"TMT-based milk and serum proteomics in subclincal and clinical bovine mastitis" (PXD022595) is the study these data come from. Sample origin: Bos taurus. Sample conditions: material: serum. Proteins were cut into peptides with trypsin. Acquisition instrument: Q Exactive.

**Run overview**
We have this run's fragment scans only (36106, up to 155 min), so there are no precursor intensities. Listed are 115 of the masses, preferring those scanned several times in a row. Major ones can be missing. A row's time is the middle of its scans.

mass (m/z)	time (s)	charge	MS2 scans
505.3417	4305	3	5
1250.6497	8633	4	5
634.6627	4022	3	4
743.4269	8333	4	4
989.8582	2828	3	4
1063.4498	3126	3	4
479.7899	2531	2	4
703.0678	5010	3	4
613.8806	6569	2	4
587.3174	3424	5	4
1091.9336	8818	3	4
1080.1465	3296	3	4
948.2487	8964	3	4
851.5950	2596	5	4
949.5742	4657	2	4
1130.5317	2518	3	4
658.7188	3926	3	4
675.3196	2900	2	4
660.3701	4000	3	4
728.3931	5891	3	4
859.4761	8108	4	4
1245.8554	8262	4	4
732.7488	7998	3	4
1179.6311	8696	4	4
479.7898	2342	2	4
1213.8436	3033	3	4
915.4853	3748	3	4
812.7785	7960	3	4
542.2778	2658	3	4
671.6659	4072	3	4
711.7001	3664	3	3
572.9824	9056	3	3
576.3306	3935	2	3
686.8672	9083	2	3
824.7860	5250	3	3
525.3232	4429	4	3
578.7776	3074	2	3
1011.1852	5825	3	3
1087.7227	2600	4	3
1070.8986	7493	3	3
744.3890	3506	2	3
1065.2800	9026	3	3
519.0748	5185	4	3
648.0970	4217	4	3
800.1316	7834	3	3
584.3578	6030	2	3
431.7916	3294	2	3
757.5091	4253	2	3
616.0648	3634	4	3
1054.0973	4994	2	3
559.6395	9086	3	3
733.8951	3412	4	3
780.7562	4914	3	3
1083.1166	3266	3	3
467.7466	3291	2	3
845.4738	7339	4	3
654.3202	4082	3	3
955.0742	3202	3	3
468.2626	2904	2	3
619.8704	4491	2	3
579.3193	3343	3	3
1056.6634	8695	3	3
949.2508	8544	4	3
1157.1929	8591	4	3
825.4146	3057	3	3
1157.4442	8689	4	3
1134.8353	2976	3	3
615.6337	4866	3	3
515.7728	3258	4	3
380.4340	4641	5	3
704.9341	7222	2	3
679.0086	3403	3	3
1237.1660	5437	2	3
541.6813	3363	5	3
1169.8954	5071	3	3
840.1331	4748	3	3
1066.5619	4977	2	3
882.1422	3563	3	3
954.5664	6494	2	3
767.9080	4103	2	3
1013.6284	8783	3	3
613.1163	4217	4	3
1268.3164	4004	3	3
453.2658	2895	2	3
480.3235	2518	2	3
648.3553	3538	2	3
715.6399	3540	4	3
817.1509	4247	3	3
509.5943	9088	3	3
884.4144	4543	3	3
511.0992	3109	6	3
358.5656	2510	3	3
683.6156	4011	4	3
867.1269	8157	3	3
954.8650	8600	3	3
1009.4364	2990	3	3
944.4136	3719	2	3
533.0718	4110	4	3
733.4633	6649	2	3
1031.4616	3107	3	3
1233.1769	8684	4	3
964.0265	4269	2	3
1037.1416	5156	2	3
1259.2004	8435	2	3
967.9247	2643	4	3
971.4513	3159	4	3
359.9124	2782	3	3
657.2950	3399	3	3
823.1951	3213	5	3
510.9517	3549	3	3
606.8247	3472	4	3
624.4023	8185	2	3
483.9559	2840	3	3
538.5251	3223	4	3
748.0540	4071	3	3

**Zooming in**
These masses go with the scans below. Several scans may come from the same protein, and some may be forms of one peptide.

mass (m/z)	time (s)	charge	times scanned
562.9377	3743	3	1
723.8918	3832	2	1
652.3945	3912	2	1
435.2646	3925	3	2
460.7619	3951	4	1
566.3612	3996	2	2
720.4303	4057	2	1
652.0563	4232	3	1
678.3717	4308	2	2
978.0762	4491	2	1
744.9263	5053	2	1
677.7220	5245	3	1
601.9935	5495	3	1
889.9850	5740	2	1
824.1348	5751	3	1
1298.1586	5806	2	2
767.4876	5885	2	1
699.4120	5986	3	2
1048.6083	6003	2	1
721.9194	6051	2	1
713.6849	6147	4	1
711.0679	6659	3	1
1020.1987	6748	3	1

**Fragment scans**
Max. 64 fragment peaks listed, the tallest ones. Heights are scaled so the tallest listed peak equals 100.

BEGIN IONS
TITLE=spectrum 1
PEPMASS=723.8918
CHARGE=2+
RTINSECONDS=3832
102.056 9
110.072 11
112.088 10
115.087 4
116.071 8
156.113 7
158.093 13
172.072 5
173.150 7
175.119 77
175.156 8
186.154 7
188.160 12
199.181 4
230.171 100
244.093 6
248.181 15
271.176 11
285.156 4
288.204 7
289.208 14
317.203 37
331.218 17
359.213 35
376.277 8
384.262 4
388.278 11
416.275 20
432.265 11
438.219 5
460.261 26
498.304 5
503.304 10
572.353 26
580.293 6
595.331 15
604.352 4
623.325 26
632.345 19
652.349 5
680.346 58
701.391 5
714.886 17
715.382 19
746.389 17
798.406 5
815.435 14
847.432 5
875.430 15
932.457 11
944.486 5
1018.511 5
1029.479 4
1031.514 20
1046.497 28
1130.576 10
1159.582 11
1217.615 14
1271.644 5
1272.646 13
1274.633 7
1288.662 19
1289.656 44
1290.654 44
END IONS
Assigned peaks:
| m/z | ion |
|---|---|
| 175.119 | y1 +R |
| 288.204 | y2 +L |
| 572.353 | y5 +GNL |
| 701.391 | y6 +E |
| 815.435 | y7 +N |
| 944.486 | y8 +E |
| 1031.514 | y9 +S |
| 1130.576 | y10 +V |
| 317.203 | b1 +[TMT6plex]-S |
| 416.275 | b2 +V |
| 503.304 | b3 +S |
| 632.345 | b4 +E |
| 746.389 | b5 +N |
| 875.430 | b6 +E |
| 932.457 | b7 +G |
| 1046.497 | b8 +N |
| 1159.582 | b9 +L |
| 158.093 | y1-NH3 |
| 271.176 | y2-NH3 |
| 384.262 | y3-NH3 |
| 498.304 | y4-NH3 |
| 798.406 | y7-NH3 |
| 1029.479 | b8-NH3 |
| 289.208 | a1 |
| 388.278 | a2 |
| 604.352 | a4 |
| 847.432 | a6 |
| 714.886 | prec-H2O^2 |
| 715.382 | prec-NH3^2 |
| 172.072 | internal GN |
| 244.093 | internal EN |
| 285.156 | internal GNL |
| 102.056 | Imm-E |
| 112.088 | Imm-R-NH3 |
| 230.171 | whole tag |
ID: [TMT6plex]-SVSENEGNLLR, probability 0.99
From: Complement component C7 (C7, Q29RQ1)

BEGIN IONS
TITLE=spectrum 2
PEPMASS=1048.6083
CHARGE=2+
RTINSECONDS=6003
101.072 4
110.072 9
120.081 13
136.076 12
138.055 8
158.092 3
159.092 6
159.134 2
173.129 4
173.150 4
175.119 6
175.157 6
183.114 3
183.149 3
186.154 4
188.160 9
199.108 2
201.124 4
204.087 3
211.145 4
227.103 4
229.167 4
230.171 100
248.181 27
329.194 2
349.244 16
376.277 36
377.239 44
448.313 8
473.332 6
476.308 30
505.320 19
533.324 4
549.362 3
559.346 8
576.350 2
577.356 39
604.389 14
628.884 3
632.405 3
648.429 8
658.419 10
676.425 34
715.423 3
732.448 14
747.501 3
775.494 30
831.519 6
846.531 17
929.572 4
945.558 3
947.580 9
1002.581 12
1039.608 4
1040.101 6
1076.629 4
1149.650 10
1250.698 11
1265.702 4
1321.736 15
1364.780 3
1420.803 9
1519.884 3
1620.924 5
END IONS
Assigned peaks:
| m/z | ion |
|---|---|
| 376.277 | y1 +K[TMT6plex] |
| 505.320 | y2 +E |
| 604.389 | y3 +V |
| 732.448 | y4 +Q |
| 831.519 | y5 +V |
| 945.558 | y6 +N |
| 1002.581 | y7 +G |
| 1149.650 | y8 +F |
| 1250.698 | y9 +T |
| 1321.736 | y10 +A |
| 1420.803 | y11 +V |
| 1519.884 | y12 +V |
| 1620.924 | y13 +T |
| 377.239 | b1 +[TMT6plex]-F |
| 476.308 | b2 +V |
| 577.356 | b3 +T |
| 676.425 | b4 +V |
| 775.494 | b5 +V |
| 846.531 | b6 +A |
| 947.580 | b7 +T |
| 1265.702 | b10 +FGN |
| 1364.780 | b11 +V |
| 715.423 | y4-NH3 |
| 559.346 | b3-H2O |
| 658.419 | b4-H2O |
| 929.572 | b7-H2O |
| 1076.629 | b8-H2O |
| 349.244 | a1 |
| 448.313 | a2 |
| 549.362 | a3 |
| 648.429 | a4 |
| 747.501 | a5 |
| 1039.608 | prec-H2O^2 |
| 1040.101 | prec-NH3^2 |
| 173.129 | internal VT-CO |
| 183.114 | internal VT-H2O |
| 201.124 | internal VT |
| 101.072 | Imm-Q |
| 120.081 | Imm-F |
| 230.171 | whole tag |
ID: [TMT6plex]-FVTVVATFGNVQVEK[TMT6plex], probability 0.99
From: Complement C3 (C3, Q2UVX4)

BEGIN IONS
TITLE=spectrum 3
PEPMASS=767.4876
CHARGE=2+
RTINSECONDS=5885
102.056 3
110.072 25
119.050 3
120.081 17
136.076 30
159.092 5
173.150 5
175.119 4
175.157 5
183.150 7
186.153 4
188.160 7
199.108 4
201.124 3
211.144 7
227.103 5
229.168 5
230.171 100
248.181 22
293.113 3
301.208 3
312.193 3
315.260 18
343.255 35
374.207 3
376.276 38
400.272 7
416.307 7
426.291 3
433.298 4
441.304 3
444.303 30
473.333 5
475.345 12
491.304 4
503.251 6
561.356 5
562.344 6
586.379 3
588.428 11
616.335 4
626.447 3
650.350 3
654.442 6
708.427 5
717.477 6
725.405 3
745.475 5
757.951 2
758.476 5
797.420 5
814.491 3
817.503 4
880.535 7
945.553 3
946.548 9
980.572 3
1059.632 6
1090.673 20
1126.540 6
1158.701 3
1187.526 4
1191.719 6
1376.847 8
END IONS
Assigned peaks:
| m/z | ion |
|---|---|
| 376.276 | y1 +K[TMT6plex] |
| 475.345 | y2 +V |
| 588.428 | y3 +L |
| 717.477 | y4 +E |
| 880.535 | y5 +Y |
| 1090.673 | y7 +PL |
| 1191.719 | y8 +T |
| 343.255 | b1 +[TMT6plex]-L |
| 444.303 | b2 +T |
| 654.442 | b4 +PL |
| 817.503 | b5 +Y |
| 946.548 | b6 +E |
| 1059.632 | b7 +L |
| 1158.701 | b8 +V |
| 426.291 | b2-H2O |
| 315.260 | a1 |
| 416.307 | a2 |
| 626.447 | a4 |
| 758.476 | prec-H2O^2 |
| 183.150 | internal PL-CO |
| 199.108 | internal TP |
| 211.144 | internal PL |
| 293.113 | internal YE |
| 312.193 | internal TPL |
| 374.207 | internal PLY |
| 503.251 | internal PLYE |
| 616.335 | internal PLYEL |
| 102.056 | Imm-E |
| 136.076 | Imm-Y |
| 230.171 | whole tag |
ID: [TMT6plex]-LTPLYELVK[TMT6plex], probability 0.99
From: Complement component C7 (C7, Q29RQ1)

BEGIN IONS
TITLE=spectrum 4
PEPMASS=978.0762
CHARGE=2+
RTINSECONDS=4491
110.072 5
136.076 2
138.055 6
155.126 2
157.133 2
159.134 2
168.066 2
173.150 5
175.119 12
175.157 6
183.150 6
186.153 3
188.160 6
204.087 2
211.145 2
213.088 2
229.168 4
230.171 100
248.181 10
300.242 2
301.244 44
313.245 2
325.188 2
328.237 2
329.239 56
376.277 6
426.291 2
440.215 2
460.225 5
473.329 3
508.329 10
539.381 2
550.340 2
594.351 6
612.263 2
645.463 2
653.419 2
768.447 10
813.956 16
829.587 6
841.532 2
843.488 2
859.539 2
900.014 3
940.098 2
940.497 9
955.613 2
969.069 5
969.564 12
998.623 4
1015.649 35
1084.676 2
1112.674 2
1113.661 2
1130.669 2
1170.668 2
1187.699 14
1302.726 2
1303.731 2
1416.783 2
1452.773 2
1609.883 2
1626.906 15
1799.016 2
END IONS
Assigned peaks:
| m/z | ion |
|---|---|
| 175.119 | y1 +R |
| 645.463 | y3 +LK[TMT6plex] |
| 829.587 | y5 +AI |
| 1015.649 | y7 +GE |
| 508.329 | y7^2 |
| 1130.669 | y8 +N[Deamidated] |
| 1187.699 | y9 +G |
| 594.351 | y9^2 |
| 1302.726 | y10 +D |
| 1626.906 | y13 +PIN |
| 813.956 | y13^2 |
| 329.239 | b1 +[TMT6plex]-V |
| 426.291 | b2 +P |
| 539.381 | b3 +I |
| 653.419 | b4 +N |
| 768.447 | b5 +D |
| 940.497 | b7 +GN[Deamidated] |
| 998.623 | y7-NH3 |
| 1112.674 | y8-H2O |
| 1170.668 | y9-NH3 |
| 1609.883 | y13-NH3 |
| 301.244 | a1 |
| 969.069 | prec-H2O^2 |
| 969.564 | prec-NH3^2 |
| 183.150 | internal PI-CO |
| 211.145 | internal PI |
| 325.188 | internal PIN |
| 440.215 | internal PIND |
| 612.263 | internal PINDGN[Deamidated] |
| 230.171 | whole tag |
| 1303.731 | y10 iso1 |
ID: [TMT6plex]-VPINDGN[Deamidated]GEAILK[TMT6plex]R, probability 0.99
From: Complement C3 (C3, Q2UVX4)

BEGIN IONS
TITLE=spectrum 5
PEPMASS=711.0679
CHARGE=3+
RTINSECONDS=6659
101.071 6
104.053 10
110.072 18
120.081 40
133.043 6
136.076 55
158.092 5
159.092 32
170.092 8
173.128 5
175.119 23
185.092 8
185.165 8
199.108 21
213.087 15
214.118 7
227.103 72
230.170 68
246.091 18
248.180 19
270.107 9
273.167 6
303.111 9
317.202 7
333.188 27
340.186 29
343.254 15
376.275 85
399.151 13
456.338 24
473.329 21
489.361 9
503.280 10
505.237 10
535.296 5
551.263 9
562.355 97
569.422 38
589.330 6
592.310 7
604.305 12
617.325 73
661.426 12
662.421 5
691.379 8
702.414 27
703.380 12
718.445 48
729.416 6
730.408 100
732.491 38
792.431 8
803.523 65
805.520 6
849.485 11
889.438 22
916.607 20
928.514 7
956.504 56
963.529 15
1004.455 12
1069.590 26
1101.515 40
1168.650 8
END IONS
Assigned peaks:
| m/z | ion |
|---|---|
| 376.275 | y1 +K[TMT6plex] |
| 562.355 | y2 +W |
| 661.426 | y3 +V |
| 718.445 | y4 +G |
| 849.485 | y5 +M |
| 963.529 | y6 +N |
| 317.202 | b1 +[TMT6plex]-S |
| 503.280 | b2 +W |
| 617.325 | b3 +N |
| 730.408 | b4 +I |
| 956.504 | b6 +PE |
| 1069.590 | b7 +L |
| 1168.650 | b8 +V |
| 273.167 | y2-NH3^2 |
| 589.330 | a3 |
| 702.414 | a4 |
| 928.514 | a6 |
| 303.111 | internal NMG |
| 340.186 | internal IPE |
| 104.053 | Imm-M |
| 159.092 | Imm-W |
| 230.170 | whole tag |
ID: [TMT6plex]-SWNIPELVNMGVWK[TMT6plex], probability 0.99
From: Complement C3 (C3, Q2UVX4)

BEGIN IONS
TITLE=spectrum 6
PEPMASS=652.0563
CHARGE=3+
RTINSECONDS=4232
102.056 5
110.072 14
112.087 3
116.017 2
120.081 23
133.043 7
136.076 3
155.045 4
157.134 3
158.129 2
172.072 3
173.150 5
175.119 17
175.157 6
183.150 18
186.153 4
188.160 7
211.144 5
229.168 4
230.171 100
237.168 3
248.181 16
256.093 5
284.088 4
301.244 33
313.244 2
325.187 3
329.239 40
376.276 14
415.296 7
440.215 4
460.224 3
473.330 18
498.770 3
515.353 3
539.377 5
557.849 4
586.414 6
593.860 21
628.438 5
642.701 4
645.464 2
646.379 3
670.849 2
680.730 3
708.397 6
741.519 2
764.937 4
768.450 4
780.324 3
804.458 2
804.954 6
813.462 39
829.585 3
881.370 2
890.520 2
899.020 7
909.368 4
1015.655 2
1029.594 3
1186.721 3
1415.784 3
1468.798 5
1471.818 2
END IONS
Relative to scan 4, the neutral mass is about 0.99 Da lighter. Shared peaks include scan 4's b1, b3, b5, y1, y3, y5 and y7. Moved by the same mass, divided by the ion's charge: scan 4's y9 to 1186.721, y9^2 to 593.860, y13^2 to 813.462.
Assigned peaks:
| m/z | ion |
|---|---|
| 175.119 | y1 +R |
| 645.464 | y3 +LK[TMT6plex] |
| 829.585 | y5 +AI |
| 415.296 | y5^2 |
| 1015.655 | y7 +GE |
| 1186.721 | y9 +GN |
| 593.860 | y9^2 |
| 1415.784 | y11 +ND |
| 708.397 | y11^2 |
| 764.937 | y12^2 +I |
| 813.462 | y13^2 +P |
| 329.239 | b1 +[TMT6plex]-V |
| 539.377 | b3 +PI |
| 768.450 | b5 +ND |
| 890.520 | b13^2 |
| 515.353 | y2-NH3 |
| 628.438 | y3-NH3 |
| 741.519 | y4-NH3 |
| 804.458 | y13-H2O^2 |
| 804.954 | y13-NH3^2 |
| 301.244 | a1 |
| 646.379 | prec-NH3^3 |
| 325.187 | internal PIN |
| 440.215 | internal PIND |
| 102.056 | Imm-E |
| 112.087 | Imm-R-NH3 |
| 230.171 | whole tag |
ID: [TMT6plex]-VPINDGNGEAILK[TMT6plex]R, probability 0.99
From: Complement C3 (C3, Q2UVX4)

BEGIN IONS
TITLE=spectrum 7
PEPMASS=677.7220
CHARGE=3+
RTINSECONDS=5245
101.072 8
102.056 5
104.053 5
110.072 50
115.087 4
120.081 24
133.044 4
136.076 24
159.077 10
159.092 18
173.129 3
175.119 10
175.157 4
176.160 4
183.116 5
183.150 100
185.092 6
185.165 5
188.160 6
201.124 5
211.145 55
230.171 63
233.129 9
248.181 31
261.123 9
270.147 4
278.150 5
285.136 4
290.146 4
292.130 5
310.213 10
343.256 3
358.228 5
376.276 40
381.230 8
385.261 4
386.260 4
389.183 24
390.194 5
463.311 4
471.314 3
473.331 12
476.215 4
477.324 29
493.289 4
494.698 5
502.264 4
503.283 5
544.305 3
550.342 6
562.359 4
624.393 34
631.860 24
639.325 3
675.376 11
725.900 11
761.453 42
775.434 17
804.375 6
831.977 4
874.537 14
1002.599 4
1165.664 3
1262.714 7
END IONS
Assigned peaks:
| m/z | ion |
|---|---|
| 376.276 | y1 +K[TMT6plex] |
| 477.324 | y2 +T |
| 624.393 | y3 +F |
| 761.453 | y4 +H |
| 381.230 | y4^2 |
| 874.537 | y5 +I |
| 1002.599 | y6 +Q |
| 1165.664 | y7 +Y |
| 1262.714 | y8 +P |
| 631.860 | y8^2 |
| 675.376 | y9^2 +S |
| 725.900 | y10^2 +T |
| 775.434 | y11^2 +V |
| 831.977 | y12^2 +I |
| 159.077 | b2 +TG |
| 493.289 | y6-NH3^2 |
| 173.129 | internal VT-CO |
| 183.150 | internal IP-CO |
| 185.092 | internal SP |
| 201.124 | internal VT |
| 211.145 | internal IP |
| 233.129 | internal PY-CO |
| 261.123 | internal PY |
| 285.136 | internal HF |
| 292.130 | internal YQ |
| 310.213 | internal PIV |
| 389.183 | internal PYQ |
| 476.215 | internal SPYQ |
| 502.264 | internal PYQI |
| 639.325 | internal PYQIH |
| 101.072 | Imm-Q |
| 110.072 | Imm-H |
| 120.081 | Imm-F |
| 136.076 | Imm-Y |
| 230.171 | whole tag |
ID: TGIPIVTSPYQIHFTK[TMT6plex], probability 0.99
From: Complement C3 (C3, Q2UVX4)

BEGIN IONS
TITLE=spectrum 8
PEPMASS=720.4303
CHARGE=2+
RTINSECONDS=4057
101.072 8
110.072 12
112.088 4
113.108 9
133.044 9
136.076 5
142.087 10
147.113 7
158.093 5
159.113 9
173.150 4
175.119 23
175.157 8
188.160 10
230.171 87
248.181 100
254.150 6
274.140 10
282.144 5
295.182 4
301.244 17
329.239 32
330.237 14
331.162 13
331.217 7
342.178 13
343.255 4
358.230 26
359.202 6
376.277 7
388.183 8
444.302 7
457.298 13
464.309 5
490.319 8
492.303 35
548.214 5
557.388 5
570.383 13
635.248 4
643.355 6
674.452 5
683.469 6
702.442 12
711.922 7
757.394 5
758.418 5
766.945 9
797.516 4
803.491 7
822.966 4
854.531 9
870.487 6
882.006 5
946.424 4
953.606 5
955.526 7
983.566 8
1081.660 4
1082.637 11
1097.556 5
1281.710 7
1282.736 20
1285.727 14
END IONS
Assigned peaks:
| m/z | ion |
|---|---|
| 175.119 | y1 +R |
| 359.202 | y3 +PS |
| 643.355 | y6 +GVQ |
| 757.394 | y7 +N |
| 870.487 | y8 +L |
| 983.566 | y9 +L |
| 1082.637 | y10 +V |
| 358.230 | b1 +[TMT6plex]-Q |
| 457.298 | b2 +V |
| 570.383 | b3 +L |
| 683.469 | b4 +L |
| 797.516 | b5 +N |
| 854.531 | b6 +G |
| 953.606 | b7 +V |
| 1081.660 | b8 +Q |
| 158.093 | y1-NH3 |
| 342.178 | y3-NH3 |
| 330.237 | a1 |
| 711.922 | prec-NH3^2 |
| 101.072 | Imm-Q |
| 112.088 | Imm-R-NH3 |
| 230.171 | whole tag |
ID: [TMT6plex]-QVLLNGVQPSR, probability 0.99
From: Complement C3 (C3, Q2UVX4)

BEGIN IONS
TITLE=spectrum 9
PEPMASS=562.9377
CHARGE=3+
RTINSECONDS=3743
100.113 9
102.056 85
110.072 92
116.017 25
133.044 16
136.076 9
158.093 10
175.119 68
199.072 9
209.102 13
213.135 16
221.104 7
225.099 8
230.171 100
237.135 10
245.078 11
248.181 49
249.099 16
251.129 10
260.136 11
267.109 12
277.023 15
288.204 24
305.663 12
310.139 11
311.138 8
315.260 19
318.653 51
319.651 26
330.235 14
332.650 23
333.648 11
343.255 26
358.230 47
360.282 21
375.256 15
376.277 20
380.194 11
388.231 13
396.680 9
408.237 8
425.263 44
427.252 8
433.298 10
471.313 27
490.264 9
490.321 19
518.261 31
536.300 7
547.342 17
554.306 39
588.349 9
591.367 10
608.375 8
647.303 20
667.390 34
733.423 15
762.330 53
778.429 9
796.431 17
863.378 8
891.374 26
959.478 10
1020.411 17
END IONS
Assigned peaks:
| m/z | ion |
|---|---|
| 175.119 | y1 +R |
| 288.204 | y2 +L |
| 425.263 | y3 +H |
| 213.135 | y3^2 |
| 554.306 | y4 +E |
| 667.390 | y5 +L |
| 796.431 | y6 +E |
| 358.230 | b1 +[TMT6plex]-Q |
| 518.261 | b2 +C[Carbamidomethyl] |
| 647.303 | b3 +E |
| 762.330 | b4 +D |
| 891.374 | b5 +E |
| 1020.411 | b6 +E |
| 158.093 | y1-NH3 |
| 408.237 | y3-NH3 |
| 536.300 | y4-H2O |
| 778.429 | y6-H2O |
| 330.235 | a1 |
| 490.264 | a2 |
| 863.378 | a5 |
| 245.078 | internal ED |
| 249.099 | internal EH-H2O |
| 267.109 | internal EH |
| 380.194 | internal LEH |
| 102.056 | Imm-E |
| 110.072 | Imm-H |
| 133.044 | Imm-C(cam) |
| 230.171 | whole tag |
ID: [TMT6plex]-QC[Carbamidomethyl]EDEELEHLR, probability 0.99
From: Complement component C7 (C7, Q29RQ1)

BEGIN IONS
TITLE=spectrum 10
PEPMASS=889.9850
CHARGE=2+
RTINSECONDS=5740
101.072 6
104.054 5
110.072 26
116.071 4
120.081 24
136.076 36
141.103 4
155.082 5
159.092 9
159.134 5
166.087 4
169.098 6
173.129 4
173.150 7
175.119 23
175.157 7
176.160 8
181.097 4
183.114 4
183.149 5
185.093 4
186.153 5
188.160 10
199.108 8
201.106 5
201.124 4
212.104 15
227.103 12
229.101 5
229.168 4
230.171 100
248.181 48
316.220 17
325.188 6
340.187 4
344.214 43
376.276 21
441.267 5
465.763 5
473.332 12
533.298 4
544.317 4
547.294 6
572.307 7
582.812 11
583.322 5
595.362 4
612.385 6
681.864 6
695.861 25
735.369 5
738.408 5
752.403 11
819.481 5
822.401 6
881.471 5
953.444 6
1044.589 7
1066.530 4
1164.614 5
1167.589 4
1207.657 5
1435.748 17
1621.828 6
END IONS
Assigned peaks:
| m/z | ion |
|---|---|
| 175.119 | y1 +R |
| 612.385 | y5 |
| 1044.589 | y9 |
| 1207.657 | y10 +Y |
| 1435.748 | y12 +PM |
| 344.214 | b1 +[TMT6plex]-N |
| 441.267 | b2 +P |
| 572.307 | b3 +M |
| 735.369 | b4 +Y |
| 822.401 | b5 +S |
| 953.444 | b6 +M |
| 1066.530 | b7 +I |
| 595.362 | y5-NH3 |
| 316.220 | a1 |
| 544.317 | a3 |
| 881.471 | prec-NH3^2 |
| 325.188 | internal PNI |
| 104.054 | Imm-M |
| 136.076 | Imm-Y |
| 230.171 | whole tag |
ID: [TMT6plex]-NPMYSMITPNILR, probability 0.99
From: Complement C3 (C3, Q2UVX4)

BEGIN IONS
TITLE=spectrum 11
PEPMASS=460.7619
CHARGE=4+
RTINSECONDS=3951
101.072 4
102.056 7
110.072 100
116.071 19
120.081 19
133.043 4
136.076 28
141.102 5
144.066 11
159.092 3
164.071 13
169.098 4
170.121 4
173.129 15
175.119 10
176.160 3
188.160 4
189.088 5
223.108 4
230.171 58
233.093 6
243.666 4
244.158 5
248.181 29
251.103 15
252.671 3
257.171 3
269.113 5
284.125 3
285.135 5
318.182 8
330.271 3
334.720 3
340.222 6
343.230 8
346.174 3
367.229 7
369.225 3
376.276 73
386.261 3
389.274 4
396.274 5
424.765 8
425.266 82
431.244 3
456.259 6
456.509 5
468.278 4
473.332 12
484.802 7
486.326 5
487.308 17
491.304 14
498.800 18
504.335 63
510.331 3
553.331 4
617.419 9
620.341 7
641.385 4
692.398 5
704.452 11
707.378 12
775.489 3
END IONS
Assigned peaks:
| m/z | ion |
|---|---|
| 376.276 | y1 +K[TMT6plex] |
| 491.304 | y2 +D |
| 620.341 | y3 +E |
| 707.378 | y4 +S |
| 425.266 | b3^2 +[TMT6plex]-K[TMT6plex]FD |
| 498.800 | b4^2 +F |
| 456.259 | prec-H2O^4 |
| 456.509 | prec-NH3^4 |
| 285.135 | internal FH |
| 102.056 | Imm-E |
| 110.072 | Imm-H |
| 120.081 | Imm-F |
| 230.171 | whole tag |
ID: [TMT6plex]-K[TMT6plex]FDFHSEDK[TMT6plex], probability 0.99
From: Complement component C7 (C7, Q29RQ1)

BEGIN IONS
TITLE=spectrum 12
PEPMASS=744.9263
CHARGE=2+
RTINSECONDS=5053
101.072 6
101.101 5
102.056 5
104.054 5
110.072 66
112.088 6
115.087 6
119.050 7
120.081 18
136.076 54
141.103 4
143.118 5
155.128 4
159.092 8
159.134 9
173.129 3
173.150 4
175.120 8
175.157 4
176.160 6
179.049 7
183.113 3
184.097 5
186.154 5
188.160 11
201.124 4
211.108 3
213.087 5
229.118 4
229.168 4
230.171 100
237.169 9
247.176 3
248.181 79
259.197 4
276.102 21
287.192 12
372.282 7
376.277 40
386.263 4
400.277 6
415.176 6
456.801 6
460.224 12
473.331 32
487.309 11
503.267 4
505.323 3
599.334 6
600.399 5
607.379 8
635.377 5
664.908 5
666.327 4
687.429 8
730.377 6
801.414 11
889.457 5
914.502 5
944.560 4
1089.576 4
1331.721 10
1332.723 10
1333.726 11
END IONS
Assigned peaks:
| m/z | ion |
|---|---|
| 179.049 | y1 +C[Carbamidomethyl] |
| 276.102 | y2 +P |
| 889.457 | y8 |
| 1089.576 | y10 +SI |
| 287.192 | b1 +[TMT6plex]-G |
| 400.277 | b2 +L |
| 487.309 | b3 +S |
| 600.399 | b4 +I |
| 687.429 | b5 +S |
| 944.560 | b8 +VTG |
| 607.379 | b10^2 +IR |
| 415.176 | y3-NH3 |
| 259.197 | a1 |
| 372.282 | a2 |
| 112.088 | Imm-R-NH3 |
| 230.171 | whole tag |
ID: [TMT6plex]-GLSISVTGIRPC[Carbamidomethyl], probability 0.90
From: Complement component C7 (C7, Q29RQ1)

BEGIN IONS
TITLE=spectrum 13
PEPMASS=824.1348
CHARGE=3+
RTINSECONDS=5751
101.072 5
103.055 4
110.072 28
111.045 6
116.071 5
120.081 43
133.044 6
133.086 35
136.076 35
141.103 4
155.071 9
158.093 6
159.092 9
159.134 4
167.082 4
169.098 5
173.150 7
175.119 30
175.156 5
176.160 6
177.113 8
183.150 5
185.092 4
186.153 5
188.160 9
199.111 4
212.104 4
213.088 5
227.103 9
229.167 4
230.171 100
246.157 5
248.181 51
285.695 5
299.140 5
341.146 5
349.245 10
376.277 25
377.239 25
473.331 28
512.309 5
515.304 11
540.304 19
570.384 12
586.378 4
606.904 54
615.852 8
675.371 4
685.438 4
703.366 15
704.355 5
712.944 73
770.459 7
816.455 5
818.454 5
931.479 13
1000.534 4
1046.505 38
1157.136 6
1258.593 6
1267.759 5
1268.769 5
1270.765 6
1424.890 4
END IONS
Assigned peaks:
| m/z | ion |
|---|---|
| 175.119 | y1 +R |
| 246.157 | y2 +A |
| 685.438 | y6 |
| 606.904 | y9^2 +GLK[TMT6plex] |
| 1424.890 | y11 +PD |
| 712.944 | y11^2 |
| 770.459 | y12^2 +D |
| 377.239 | b1 +[TMT6plex]-F |
| 540.304 | b2 +Y |
| 703.366 | b3 +Y |
| 816.455 | b4 +I |
| 931.479 | b5 +D |
| 1046.505 | b6 +D |
| 1258.593 | b8 +PD |
| 158.093 | y1-NH3 |
| 349.245 | a1 |
| 512.309 | a2 |
| 675.371 | a3 |
| 818.454 | prec-NH3^3 |
| 185.092 | internal DP-CO |
| 213.088 | internal DP |
| 120.081 | Imm-F |
| 136.076 | Imm-Y |
| 230.171 | whole tag |
ID: [TMT6plex]-FYYIDDPDGLK[TMT6plex]VNIIAR, probability 0.99
From: Complement C3 (C3, Q2UVX4)

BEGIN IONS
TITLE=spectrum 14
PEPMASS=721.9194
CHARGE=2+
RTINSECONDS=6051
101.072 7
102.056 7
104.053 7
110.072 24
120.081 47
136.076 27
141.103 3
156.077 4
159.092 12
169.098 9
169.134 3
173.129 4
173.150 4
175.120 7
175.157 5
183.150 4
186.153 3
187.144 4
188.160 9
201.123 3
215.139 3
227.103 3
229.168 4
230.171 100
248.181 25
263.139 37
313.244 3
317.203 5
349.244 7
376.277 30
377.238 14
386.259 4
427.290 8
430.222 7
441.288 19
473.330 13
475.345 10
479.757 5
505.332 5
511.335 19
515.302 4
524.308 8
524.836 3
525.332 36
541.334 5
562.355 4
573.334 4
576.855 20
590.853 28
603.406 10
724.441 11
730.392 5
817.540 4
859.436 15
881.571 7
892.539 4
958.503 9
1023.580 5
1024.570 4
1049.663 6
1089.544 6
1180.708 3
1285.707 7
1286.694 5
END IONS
Assigned peaks:
| m/z | ion |
|---|---|
| 263.139 | y2 +PF |
| 377.238 | b1 +[TMT6plex]-F |
| 524.308 | b2 +F |
| 881.571 | b3 +K[TMT6plex] |
| 1049.663 | b5 +PA |
| 525.332 | b5^2 |
| 1180.708 | b6 +M |
| 590.853 | b6^2 |
| 349.244 | a1 |
| 104.053 | Imm-M |
| 120.081 | Imm-F |
| 230.171 | whole tag |
ID: [TMT6plex]-FFK[TMT6plex]PAMPF, probability 0.95
From: Complement C3 (C3, Q2UVX4)

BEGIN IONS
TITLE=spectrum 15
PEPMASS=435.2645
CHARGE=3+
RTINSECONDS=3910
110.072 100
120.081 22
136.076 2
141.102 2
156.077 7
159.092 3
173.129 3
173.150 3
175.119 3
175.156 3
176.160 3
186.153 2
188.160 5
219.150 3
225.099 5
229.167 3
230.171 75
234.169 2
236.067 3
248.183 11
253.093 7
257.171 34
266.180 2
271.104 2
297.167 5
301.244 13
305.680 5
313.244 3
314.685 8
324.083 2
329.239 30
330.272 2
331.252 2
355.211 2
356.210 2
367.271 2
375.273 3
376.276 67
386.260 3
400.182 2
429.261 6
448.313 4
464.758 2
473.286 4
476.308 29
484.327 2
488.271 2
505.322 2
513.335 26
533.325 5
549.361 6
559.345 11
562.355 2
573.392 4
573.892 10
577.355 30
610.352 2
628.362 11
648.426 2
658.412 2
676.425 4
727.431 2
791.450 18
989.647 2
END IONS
Assigned peaks:
| m/z | ion |
|---|---|
| 376.276 | y1 +K[TMT6plex] |
| 513.335 | y2 +H |
| 257.171 | y2^2 |
| 628.362 | y3 +D |
| 314.685 | y3^2 |
| 727.431 | y4 +V |
| 329.239 | b1 +[TMT6plex]-V |
| 476.308 | b2 +F |
| 577.355 | b3 +T |
| 676.425 | b4 +V |
| 791.450 | b5 +D |
| 464.758 | b6^2 +H |
| 610.352 | y3-H2O |
| 305.680 | y3-H2O^2 |
| 355.211 | y4-H2O^2 |
| 559.345 | b3-H2O |
| 658.412 | b4-H2O |
| 301.244 | a1 |
| 448.313 | a2 |
| 549.361 | a3 |
| 648.426 | a4 |
| 429.261 | prec-H2O^3 |
| 225.099 | internal DH-CO |
| 253.093 | internal DH |
| 110.072 | Imm-H |
| 120.081 | Imm-F |
| 230.171 | whole tag |
ID: [TMT6plex]-VFTVDHK[TMT6plex], probability 0.99
From: Complement C3 (C3, Q2UVX4)

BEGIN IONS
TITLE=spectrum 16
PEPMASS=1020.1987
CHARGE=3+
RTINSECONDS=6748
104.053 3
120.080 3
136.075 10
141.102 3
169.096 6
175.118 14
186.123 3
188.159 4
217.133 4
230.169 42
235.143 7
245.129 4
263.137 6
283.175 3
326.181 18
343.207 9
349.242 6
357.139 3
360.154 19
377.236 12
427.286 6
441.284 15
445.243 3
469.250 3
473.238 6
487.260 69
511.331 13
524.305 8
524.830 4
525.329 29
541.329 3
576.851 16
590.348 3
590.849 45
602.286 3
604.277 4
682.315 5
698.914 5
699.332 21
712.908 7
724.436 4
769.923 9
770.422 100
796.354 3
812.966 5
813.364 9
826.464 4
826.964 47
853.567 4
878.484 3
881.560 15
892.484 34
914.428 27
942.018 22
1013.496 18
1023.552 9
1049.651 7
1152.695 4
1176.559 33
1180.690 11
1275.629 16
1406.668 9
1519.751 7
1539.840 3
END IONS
Compared with scan 14, this peptide measures about 1615.75 Da heavier. Shared peaks include scan 14's b1, b2, b3, b5, b5^2, b6 and b6^2.
Assigned peaks:
| m/z | ion |
|---|---|
| 175.118 | y1 +R |
| 343.207 | y3 +PA |
| 487.260 | y5 +GS |
| 602.286 | y6 +D |
| 699.332 | y7 +P |
| 914.428 | y9 +TN |
| 1013.496 | y10 +V |
| 1176.559 | y11 +Y |
| 1275.629 | y12 +V |
| 1406.668 | y13 +M |
| 1519.751 | y14 +L |
| 377.236 | b1 +[TMT6plex]-F |
| 524.305 | b2 +F |
| 881.560 | b3 +K[TMT6plex] |
| 441.284 | b3^2 |
| 1049.651 | b5 +PA |
| 525.329 | b5^2 |
| 1180.690 | b6 +M |
| 590.849 | b6^2 |
| 712.908 | b8^2 +PF |
| 1539.840 | b9 +D |
| 770.422 | b9^2 |
| 826.964 | b10^2 +L |
| 892.484 | b11^2 +M |
| 942.018 | b12^2 +V |
| 1023.552 | b13^2 +Y |
| 326.181 | y3-NH3 |
| 469.250 | y5-H2O |
| 682.315 | y7-NH3 |
| 796.354 | y8-NH3 |
| 349.242 | a1 |
| 853.567 | a3 |
| 1152.695 | a6 |
| 141.102 | internal PA-CO |
| 169.096 | internal PA |
| 217.133 | internal PF-CO |
| 235.143 | internal VY-CO |
| 245.129 | internal PF |
| 263.137 | internal VY |
| 357.139 | internal PDGS |
| 360.154 | internal PFD |
| 473.238 | internal PFDL |
| 604.277 | internal PFDLM |
| 104.053 | Imm-M |
| 120.080 | Imm-F |
| 136.075 | Imm-Y |
| 230.169 | whole tag |
ID: [TMT6plex]-FFK[TMT6plex]PAMPFDLMVYVTNPDGSPAR, probability 0.90
From: Complement C3 (C3, Q2UVX4)

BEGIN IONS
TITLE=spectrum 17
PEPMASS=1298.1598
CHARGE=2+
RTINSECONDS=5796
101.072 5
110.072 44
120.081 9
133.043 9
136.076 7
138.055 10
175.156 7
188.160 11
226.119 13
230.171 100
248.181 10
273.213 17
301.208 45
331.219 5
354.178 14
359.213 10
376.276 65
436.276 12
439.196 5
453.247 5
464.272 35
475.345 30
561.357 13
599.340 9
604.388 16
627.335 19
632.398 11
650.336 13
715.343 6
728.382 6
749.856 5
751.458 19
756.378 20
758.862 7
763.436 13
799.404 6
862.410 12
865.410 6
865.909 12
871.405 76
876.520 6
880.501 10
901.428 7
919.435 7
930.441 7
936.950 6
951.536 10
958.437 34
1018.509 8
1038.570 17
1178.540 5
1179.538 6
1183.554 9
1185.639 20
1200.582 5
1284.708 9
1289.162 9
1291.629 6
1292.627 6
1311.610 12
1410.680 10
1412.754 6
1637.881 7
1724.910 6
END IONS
Assigned peaks:
| m/z | ion |
|---|---|
| 376.276 | y1 +K[TMT6plex] |
| 475.345 | y2 +V |
| 604.388 | y3 +E |
| 751.458 | y4 +F |
| 880.501 | y5 +E |
| 951.536 | y6 +A |
| 1038.570 | y7 +S |
| 1185.639 | y8 +F |
| 1284.708 | y9 +V |
| 1412.754 | y10 +Q |
| 1637.881 | y12 +PQ |
| 1724.910 | y13 +S |
| 301.208 | b1 +[TMT6plex]-A |
| 464.272 | b2 +Y |
| 627.335 | b3 +Y |
| 756.378 | b4 +E |
| 871.405 | b5 +D |
| 958.437 | b6 +S |
| 1183.554 | b8 +PQ |
| 1311.610 | b9 +Q |
| 1410.680 | b10 +V |
| 273.213 | a1 |
| 436.276 | a2 |
| 599.340 | a3 |
| 728.382 | a4 |
| 930.441 | a6 |
| 1289.162 | prec-H2O^2 |
| 226.119 | internal PQ |
| 354.178 | internal PQQ |
| 453.247 | internal PQQV |
| 101.072 | Imm-Q |
| 120.081 | Imm-F |
| 136.076 | Imm-Y |
| 230.171 | whole tag |
ID: [TMT6plex]-AYYEDSPQQVFSAEFEVK[TMT6plex], probability 0.99
From: Complement C3 (C3, Q2UVX4)
Likely also present: [TMT6plex]-EFGSPDGVC[Carbamidomethyl]LHSVDAAFTC[Carbamidomethyl]PGSSQLYIMAGQK[TMT6plex] (3+), giving y3 561.357, y4 632.398, b4 650.336, y5 763.436, y6 876.520, b7 919.435, b8 1018.509, b9 1178.540, b10 1291.629

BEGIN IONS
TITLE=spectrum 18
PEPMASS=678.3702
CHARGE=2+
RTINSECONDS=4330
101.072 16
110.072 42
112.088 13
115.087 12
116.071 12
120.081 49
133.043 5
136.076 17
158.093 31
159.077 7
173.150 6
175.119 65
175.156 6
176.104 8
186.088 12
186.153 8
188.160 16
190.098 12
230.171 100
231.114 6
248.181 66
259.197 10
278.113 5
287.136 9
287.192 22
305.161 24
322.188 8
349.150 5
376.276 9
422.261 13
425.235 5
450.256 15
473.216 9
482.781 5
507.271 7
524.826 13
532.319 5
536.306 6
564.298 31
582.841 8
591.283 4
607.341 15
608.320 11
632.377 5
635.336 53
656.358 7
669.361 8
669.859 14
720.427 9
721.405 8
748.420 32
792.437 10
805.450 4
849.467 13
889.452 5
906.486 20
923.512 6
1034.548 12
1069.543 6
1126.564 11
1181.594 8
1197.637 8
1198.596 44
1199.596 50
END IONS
Assigned peaks:
| m/z | ion |
|---|---|
| 175.119 | y1 +R |
| 322.188 | y2 +F |
| 507.271 | y4 +GQ |
| 608.320 | y5 +T |
| 721.405 | y6 +L |
| 792.437 | y7 +A |
| 1069.543 | y9 +YN |
| 287.192 | b1 +[TMT6plex]-G |
| 450.256 | b2 +Y |
| 564.298 | b3 +N |
| 635.336 | b4 +A |
| 748.420 | b5 +L |
| 849.467 | b6 +T |
| 906.486 | b7 +G |
| 1034.548 | b8 +Q |
| 158.093 | y1-NH3 |
| 305.161 | y2-NH3 |
| 259.197 | a1 |
| 422.261 | a2 |
| 536.306 | a3 |
| 607.341 | a4 |
| 720.427 | a5 |
| 669.361 | prec-H2O^2 |
| 669.859 | prec-NH3^2 |
| 159.077 | internal TG |
| 186.088 | internal NA |
| 278.113 | internal YN |
| 287.136 | internal TGQ |
| 349.150 | internal YNA |
| 101.072 | Imm-Q |
| 112.088 | Imm-R-NH3 |
| 120.081 | Imm-F |
| 136.076 | Imm-Y |
| 230.171 | whole tag |
ID: [TMT6plex]-GYNALTGQFR, probability 0.99
From: Complement component C7 (C7, Q29RQ1)

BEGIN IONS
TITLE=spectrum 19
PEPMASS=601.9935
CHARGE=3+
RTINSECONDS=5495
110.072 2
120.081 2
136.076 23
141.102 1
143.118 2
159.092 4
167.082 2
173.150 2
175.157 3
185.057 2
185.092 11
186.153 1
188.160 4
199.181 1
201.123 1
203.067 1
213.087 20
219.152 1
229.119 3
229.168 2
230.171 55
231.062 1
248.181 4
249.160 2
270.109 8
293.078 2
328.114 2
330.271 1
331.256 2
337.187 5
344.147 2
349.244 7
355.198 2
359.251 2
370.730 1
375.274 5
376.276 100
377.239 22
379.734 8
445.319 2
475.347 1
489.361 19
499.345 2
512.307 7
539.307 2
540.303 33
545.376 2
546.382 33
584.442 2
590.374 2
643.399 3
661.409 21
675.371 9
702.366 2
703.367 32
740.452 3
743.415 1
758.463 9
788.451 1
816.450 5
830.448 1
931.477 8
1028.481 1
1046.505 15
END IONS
Compared with scan 13, this peptide measures about 666.42 Da lighter. The peaks in common include scan 13's b1, b2, b3, b4, b5 and b6. Moved by the same mass, divided by the ion's charge: that scan's y11 to 758.463 (y5 here), y11^2 to 379.734 (y5^2 here).
Assigned peaks:
| m/z | ion |
|---|---|
| 376.276 | y1 +K[TMT6plex] |
| 489.361 | y2 +L |
| 546.382 | y3 +G |
| 661.409 | y4 +D |
| 758.463 | y5 +P |
| 379.734 | y5^2 |
| 377.239 | b1 +[TMT6plex]-F |
| 540.303 | b2 +Y |
| 703.367 | b3 +Y |
| 816.450 | b4 +I |
| 931.477 | b5 +D |
| 1046.505 | b6 +D |
| 359.251 | y1-NH3 |
| 643.399 | y4-H2O |
| 740.452 | y5-H2O |
| 370.730 | y5-H2O^2 |
| 349.244 | a1 |
| 512.307 | a2 |
| 675.371 | a3 |
| 788.451 | a4 |
| 185.092 | internal DP-CO |
| 201.123 | internal ID-CO |
| 203.067 | internal DD-CO |
| 213.087 | internal DP |
| 229.119 | internal ID |
| 231.062 | internal DD |
| 270.109 | internal PDG |
| 328.114 | internal DDP |
| 344.147 | internal IDD |
| 120.081 | Imm-F |
| 136.076 | Imm-Y |
| 230.171 | whole tag |
ID: [TMT6plex]-FYYIDDPDGLK[TMT6plex], probability 0.99
From: Complement C3 (C3, Q2UVX4)

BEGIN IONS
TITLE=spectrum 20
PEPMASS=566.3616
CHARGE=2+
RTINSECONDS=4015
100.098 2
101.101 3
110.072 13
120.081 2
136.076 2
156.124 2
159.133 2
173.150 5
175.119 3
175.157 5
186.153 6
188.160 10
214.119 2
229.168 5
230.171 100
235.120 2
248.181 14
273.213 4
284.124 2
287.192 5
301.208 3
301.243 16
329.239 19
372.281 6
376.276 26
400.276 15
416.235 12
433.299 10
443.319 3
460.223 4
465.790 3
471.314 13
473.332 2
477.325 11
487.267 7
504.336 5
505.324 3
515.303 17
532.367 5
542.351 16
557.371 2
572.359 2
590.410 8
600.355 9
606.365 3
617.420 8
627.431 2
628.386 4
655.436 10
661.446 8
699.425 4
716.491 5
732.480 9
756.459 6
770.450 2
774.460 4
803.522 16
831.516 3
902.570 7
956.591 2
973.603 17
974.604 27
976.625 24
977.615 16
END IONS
Assigned peaks:
| m/z | ion |
|---|---|
| 376.276 | y1 +K[TMT6plex] |
| 433.299 | y2 +G |
| 532.367 | y3 +V |
| 716.491 | y5 +AL |
| 831.516 | y6 +D |
| 301.208 | b1 +[TMT6plex]-A |
| 416.235 | b2 +D |
| 600.355 | b4 +AL |
| 699.425 | b5 +V |
| 273.213 | a1 |
| 572.359 | a4 |
| 230.171 | whole tag |
ID: [TMT6plex]-ADALVGK[TMT6plex], probability 0.99
From: Complement C3 (C3, Q2UVX4)
Likely also present: [TMT6plex]-VAAALTK[TMT6plex] (2+), giving b2 400.276, b3 471.314, y2 477.325, b4 542.351, y3 590.410, b5 655.436, y4 661.446, y5 732.480, y6 803.522

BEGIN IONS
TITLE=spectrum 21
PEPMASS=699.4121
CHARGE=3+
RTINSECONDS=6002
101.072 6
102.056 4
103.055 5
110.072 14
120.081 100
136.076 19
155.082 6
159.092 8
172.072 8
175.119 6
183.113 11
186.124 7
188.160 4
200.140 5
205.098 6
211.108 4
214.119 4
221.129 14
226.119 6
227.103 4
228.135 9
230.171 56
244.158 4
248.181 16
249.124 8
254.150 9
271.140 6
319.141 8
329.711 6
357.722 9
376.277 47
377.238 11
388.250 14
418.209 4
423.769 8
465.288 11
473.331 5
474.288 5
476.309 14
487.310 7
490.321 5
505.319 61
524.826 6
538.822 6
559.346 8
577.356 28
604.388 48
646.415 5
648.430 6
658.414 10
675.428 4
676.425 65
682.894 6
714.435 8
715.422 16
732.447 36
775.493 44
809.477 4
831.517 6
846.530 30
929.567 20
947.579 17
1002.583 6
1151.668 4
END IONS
The same neutral mass as scan 2, at another charge and at about the same time. Recurring here: that scan's b6, b7, y1, y2, y3, y4, y5 and y7.
Assigned peaks:
| m/z | ion |
|---|---|
| 376.277 | y1 +K[TMT6plex] |
| 505.319 | y2 +E |
| 604.388 | y3 +V |
| 732.447 | y4 +Q |
| 831.517 | y5 +V |
| 1002.583 | y7 +GN |
| 377.238 | b1 +[TMT6plex]-F |
| 476.309 | b2 +V |
| 577.356 | b3 +T |
| 676.425 | b4 +V |
| 775.493 | b5 +V |
| 846.530 | b6 +A |
| 947.579 | b7 +T |
| 1151.668 | b9 +FG |
| 487.310 | y2-H2O |
| 244.158 | y2-H2O^2 |
| 714.435 | y4-H2O |
| 715.422 | y4-NH3 |
| 357.722 | y4-H2O^2 |
| 559.346 | b3-H2O |
| 658.414 | b4-H2O |
| 929.567 | b7-H2O |
| 648.430 | a4 |
| 172.072 | internal GN |
| 186.124 | internal NV-CO |
| 200.140 | internal VQ-CO |
| 205.098 | internal FG |
| 214.119 | internal NV |
| 221.129 | internal TF-CO |
| 228.135 | internal VQ |
| 249.124 | internal TF |
| 271.140 | internal GNV |
| 319.141 | internal FGN |
| 418.209 | internal FGNV |
| 101.072 | Imm-Q |
| 102.056 | Imm-E |
| 120.081 | Imm-F |
| 230.171 | whole tag |
ID: [TMT6plex]-FVTVVATFGNVQVEK[TMT6plex], probability 0.99
From: Complement C3 (C3, Q2UVX4)

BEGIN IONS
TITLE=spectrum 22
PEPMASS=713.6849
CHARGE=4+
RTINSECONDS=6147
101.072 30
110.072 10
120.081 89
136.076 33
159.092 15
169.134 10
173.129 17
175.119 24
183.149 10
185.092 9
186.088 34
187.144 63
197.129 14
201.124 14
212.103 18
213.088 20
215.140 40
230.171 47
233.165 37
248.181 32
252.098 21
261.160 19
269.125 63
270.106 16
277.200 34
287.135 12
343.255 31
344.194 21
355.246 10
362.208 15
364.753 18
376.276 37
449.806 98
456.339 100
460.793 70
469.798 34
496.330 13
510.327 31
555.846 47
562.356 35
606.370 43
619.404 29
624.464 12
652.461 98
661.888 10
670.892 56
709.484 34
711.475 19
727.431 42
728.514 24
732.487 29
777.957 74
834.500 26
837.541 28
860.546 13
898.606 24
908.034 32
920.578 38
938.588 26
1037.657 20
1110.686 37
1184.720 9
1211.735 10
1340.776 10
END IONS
Assigned peaks:
| m/z | ion |
|---|---|
| 175.119 | y1 +R |
| 364.753 | y4^2 +PVK[TMT6plex] |
| 898.606 | y6 +GI |
| 449.806 | y6^2 |
| 1110.686 | y8 +PD |
| 555.846 | y8^2 |
| 1211.735 | y9 +T |
| 606.370 | y9^2 |
| 1340.776 | y10 +E |
| 670.892 | y10^2 |
| 727.431 | y11^2 +I |
| 777.957 | y12^2 +T |
| 834.500 | y13^2 +I |
| 908.034 | y14^2 +F |
| 343.255 | b1 +[TMT6plex]-L |
| 456.339 | b2 +L |
| 652.461 | b4 +PV |
| 709.484 | b5 +G |
| 837.541 | b6 +Q |
| 938.588 | b7 +T |
| 1037.657 | b8 +V |
| 1184.720 | b9 +F |
| 711.475 | y4-NH3 |
| 661.888 | y10-H2O^2 |
| 920.578 | b7-H2O |
| 624.464 | a4 |
| 169.134 | internal PV-CO |
| 173.129 | internal TV-CO |
| 185.092 | internal PD-CO |
| 186.088 | internal GQ |
| 187.144 | internal IT-CO |
| 197.129 | internal PV |
| 201.124 | internal TV |
| 213.088 | internal PD |
| 215.140 | internal IT |
| 233.165 | internal FI-CO |
| 261.160 | internal FI |
| 269.125 | internal GQT-H2O |
| 287.135 | internal GQT |
| 362.208 | internal FIT |
| 101.072 | Imm-Q |
| 120.081 | Imm-F |
| 230.171 | whole tag |
ID: [TMT6plex]-LLPVGQTVFITIETPDGIPVK[TMT6plex]R, probability 0.99
From: Complement C3 (C3, Q2UVX4)

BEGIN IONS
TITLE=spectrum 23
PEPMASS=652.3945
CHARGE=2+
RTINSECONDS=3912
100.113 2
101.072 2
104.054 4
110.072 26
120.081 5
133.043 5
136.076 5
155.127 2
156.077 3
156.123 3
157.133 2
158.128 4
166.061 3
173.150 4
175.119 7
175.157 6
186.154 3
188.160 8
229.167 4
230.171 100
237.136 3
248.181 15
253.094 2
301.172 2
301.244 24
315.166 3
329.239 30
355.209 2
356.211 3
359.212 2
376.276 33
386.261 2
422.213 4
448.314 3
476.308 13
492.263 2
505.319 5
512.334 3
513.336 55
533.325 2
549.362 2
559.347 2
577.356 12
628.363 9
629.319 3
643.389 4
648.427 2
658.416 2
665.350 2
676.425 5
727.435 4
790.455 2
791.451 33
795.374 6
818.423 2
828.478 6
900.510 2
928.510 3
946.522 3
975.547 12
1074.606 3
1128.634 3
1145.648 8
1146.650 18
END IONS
Same neutral mass as scan 15, in a different charge state and at about the same time. Recurring here: scan 15's b2, b3, b4, b5, y1, y2, y3 and y4.
Assigned peaks:
| m/z | ion |
|---|---|
| 376.276 | y1 +K[TMT6plex] |
| 513.336 | y2 +H |
| 628.363 | y3 +D |
| 727.435 | y4 +V |
| 828.478 | y5 +T |
| 975.547 | y6 +F |
| 329.239 | b1 +[TMT6plex]-V |
| 476.308 | b2 +F |
| 577.356 | b3 +T |
| 676.425 | b4 +V |
| 791.451 | b5 +D |
| 928.510 | b6 +H |
| 559.347 | b3-H2O |
| 658.416 | b4-H2O |
| 301.244 | a1 |
| 448.314 | a2 |
| 549.362 | a3 |
| 648.427 | a4 |
| 900.510 | a6 |
| 643.389 | prec-H2O^2 |
| 253.094 | internal DH |
| 110.072 | Imm-H |
| 120.081 | Imm-F |
| 230.171 | whole tag |
ID: [TMT6plex]-VFTVDHK[TMT6plex], probability 0.99
From: Complement C3 (C3, Q2UVX4)

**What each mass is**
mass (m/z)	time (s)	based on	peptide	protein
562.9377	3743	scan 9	[TMT6plex]-QC[Carbamidomethyl]EDEELEHLR	C7
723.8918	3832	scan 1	[TMT6plex]-SVSENEGNLLR	C7
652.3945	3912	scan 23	[TMT6plex]-VFTVDHK[TMT6plex]	C3
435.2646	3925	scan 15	[TMT6plex]-VFTVDHK[TMT6plex]	C3
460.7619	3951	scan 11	[TMT6plex]-K[TMT6plex]FDFHSEDK[TMT6plex]	C7
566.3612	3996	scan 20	[TMT6plex]-ADALVGK[TMT6plex]	C3
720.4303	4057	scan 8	[TMT6plex]-QVLLNGVQPSR	C3
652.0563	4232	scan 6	[TMT6plex]-VPINDGNGEAILK[TMT6plex]R	C3
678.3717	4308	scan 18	[TMT6plex]-GYNALTGQFR	C7
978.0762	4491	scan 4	[TMT6plex]-VPINDGN[Deamidated]GEAILK[TMT6plex]R	C3
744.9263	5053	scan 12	[TMT6plex]-GLSISVTGIRPC[Carbamidomethyl]	C7
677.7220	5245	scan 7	TGIPIVTSPYQIHFTK[TMT6plex]	C3
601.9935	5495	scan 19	[TMT6plex]-FYYIDDPDGLK[TMT6plex]	C3
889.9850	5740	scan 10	[TMT6plex]-NPMYSMITPNILR	C3
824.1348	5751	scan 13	[TMT6plex]-FYYIDDPDGLK[TMT6plex]VNIIAR	C3
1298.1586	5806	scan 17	[TMT6plex]-AYYEDSPQQVFSAEFEVK[TMT6plex]	C3
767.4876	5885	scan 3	[TMT6plex]-LTPLYELVK[TMT6plex]	C7
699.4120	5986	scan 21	[TMT6plex]-FVTVVATFGNVQVEK[TMT6plex]	C3
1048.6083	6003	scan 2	[TMT6plex]-FVTVVATFGNVQVEK[TMT6plex]	C3
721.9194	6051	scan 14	[TMT6plex]-FFK[TMT6plex]PAMPF	C3
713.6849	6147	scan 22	[TMT6plex]-LLPVGQTVFITIETPDGIPVK[TMT6plex]R	C3
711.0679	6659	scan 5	[TMT6plex]-SWNIPELVNMGVWK[TMT6plex]	C3
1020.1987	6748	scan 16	[TMT6plex]-FFK[TMT6plex]PAMPFDLMVYVTNPDGSPAR	C3

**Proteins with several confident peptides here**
- Scans 1, 3, 9, 11, 12 and 18: 6 peptides of Complement component C7 (C7, Q29RQ1). These scans cover residues 143-152, 326-334, 362-372, 421-429, 544-554 and 827-838 of its 843 residues.
- Scans 2, 4, 5, 6, 7, 8, 10, 13, 14, 15, 16, 17, 19, 20, 21, 22 and 23: 14 peptides of Complement C3 (C3, Q2UVX4). These scans cover residues 23-35, 104-118, 148-176, 191-204, 207-224, 241-257, 290-321, 343-358 and 362-384 of its 1661 residues.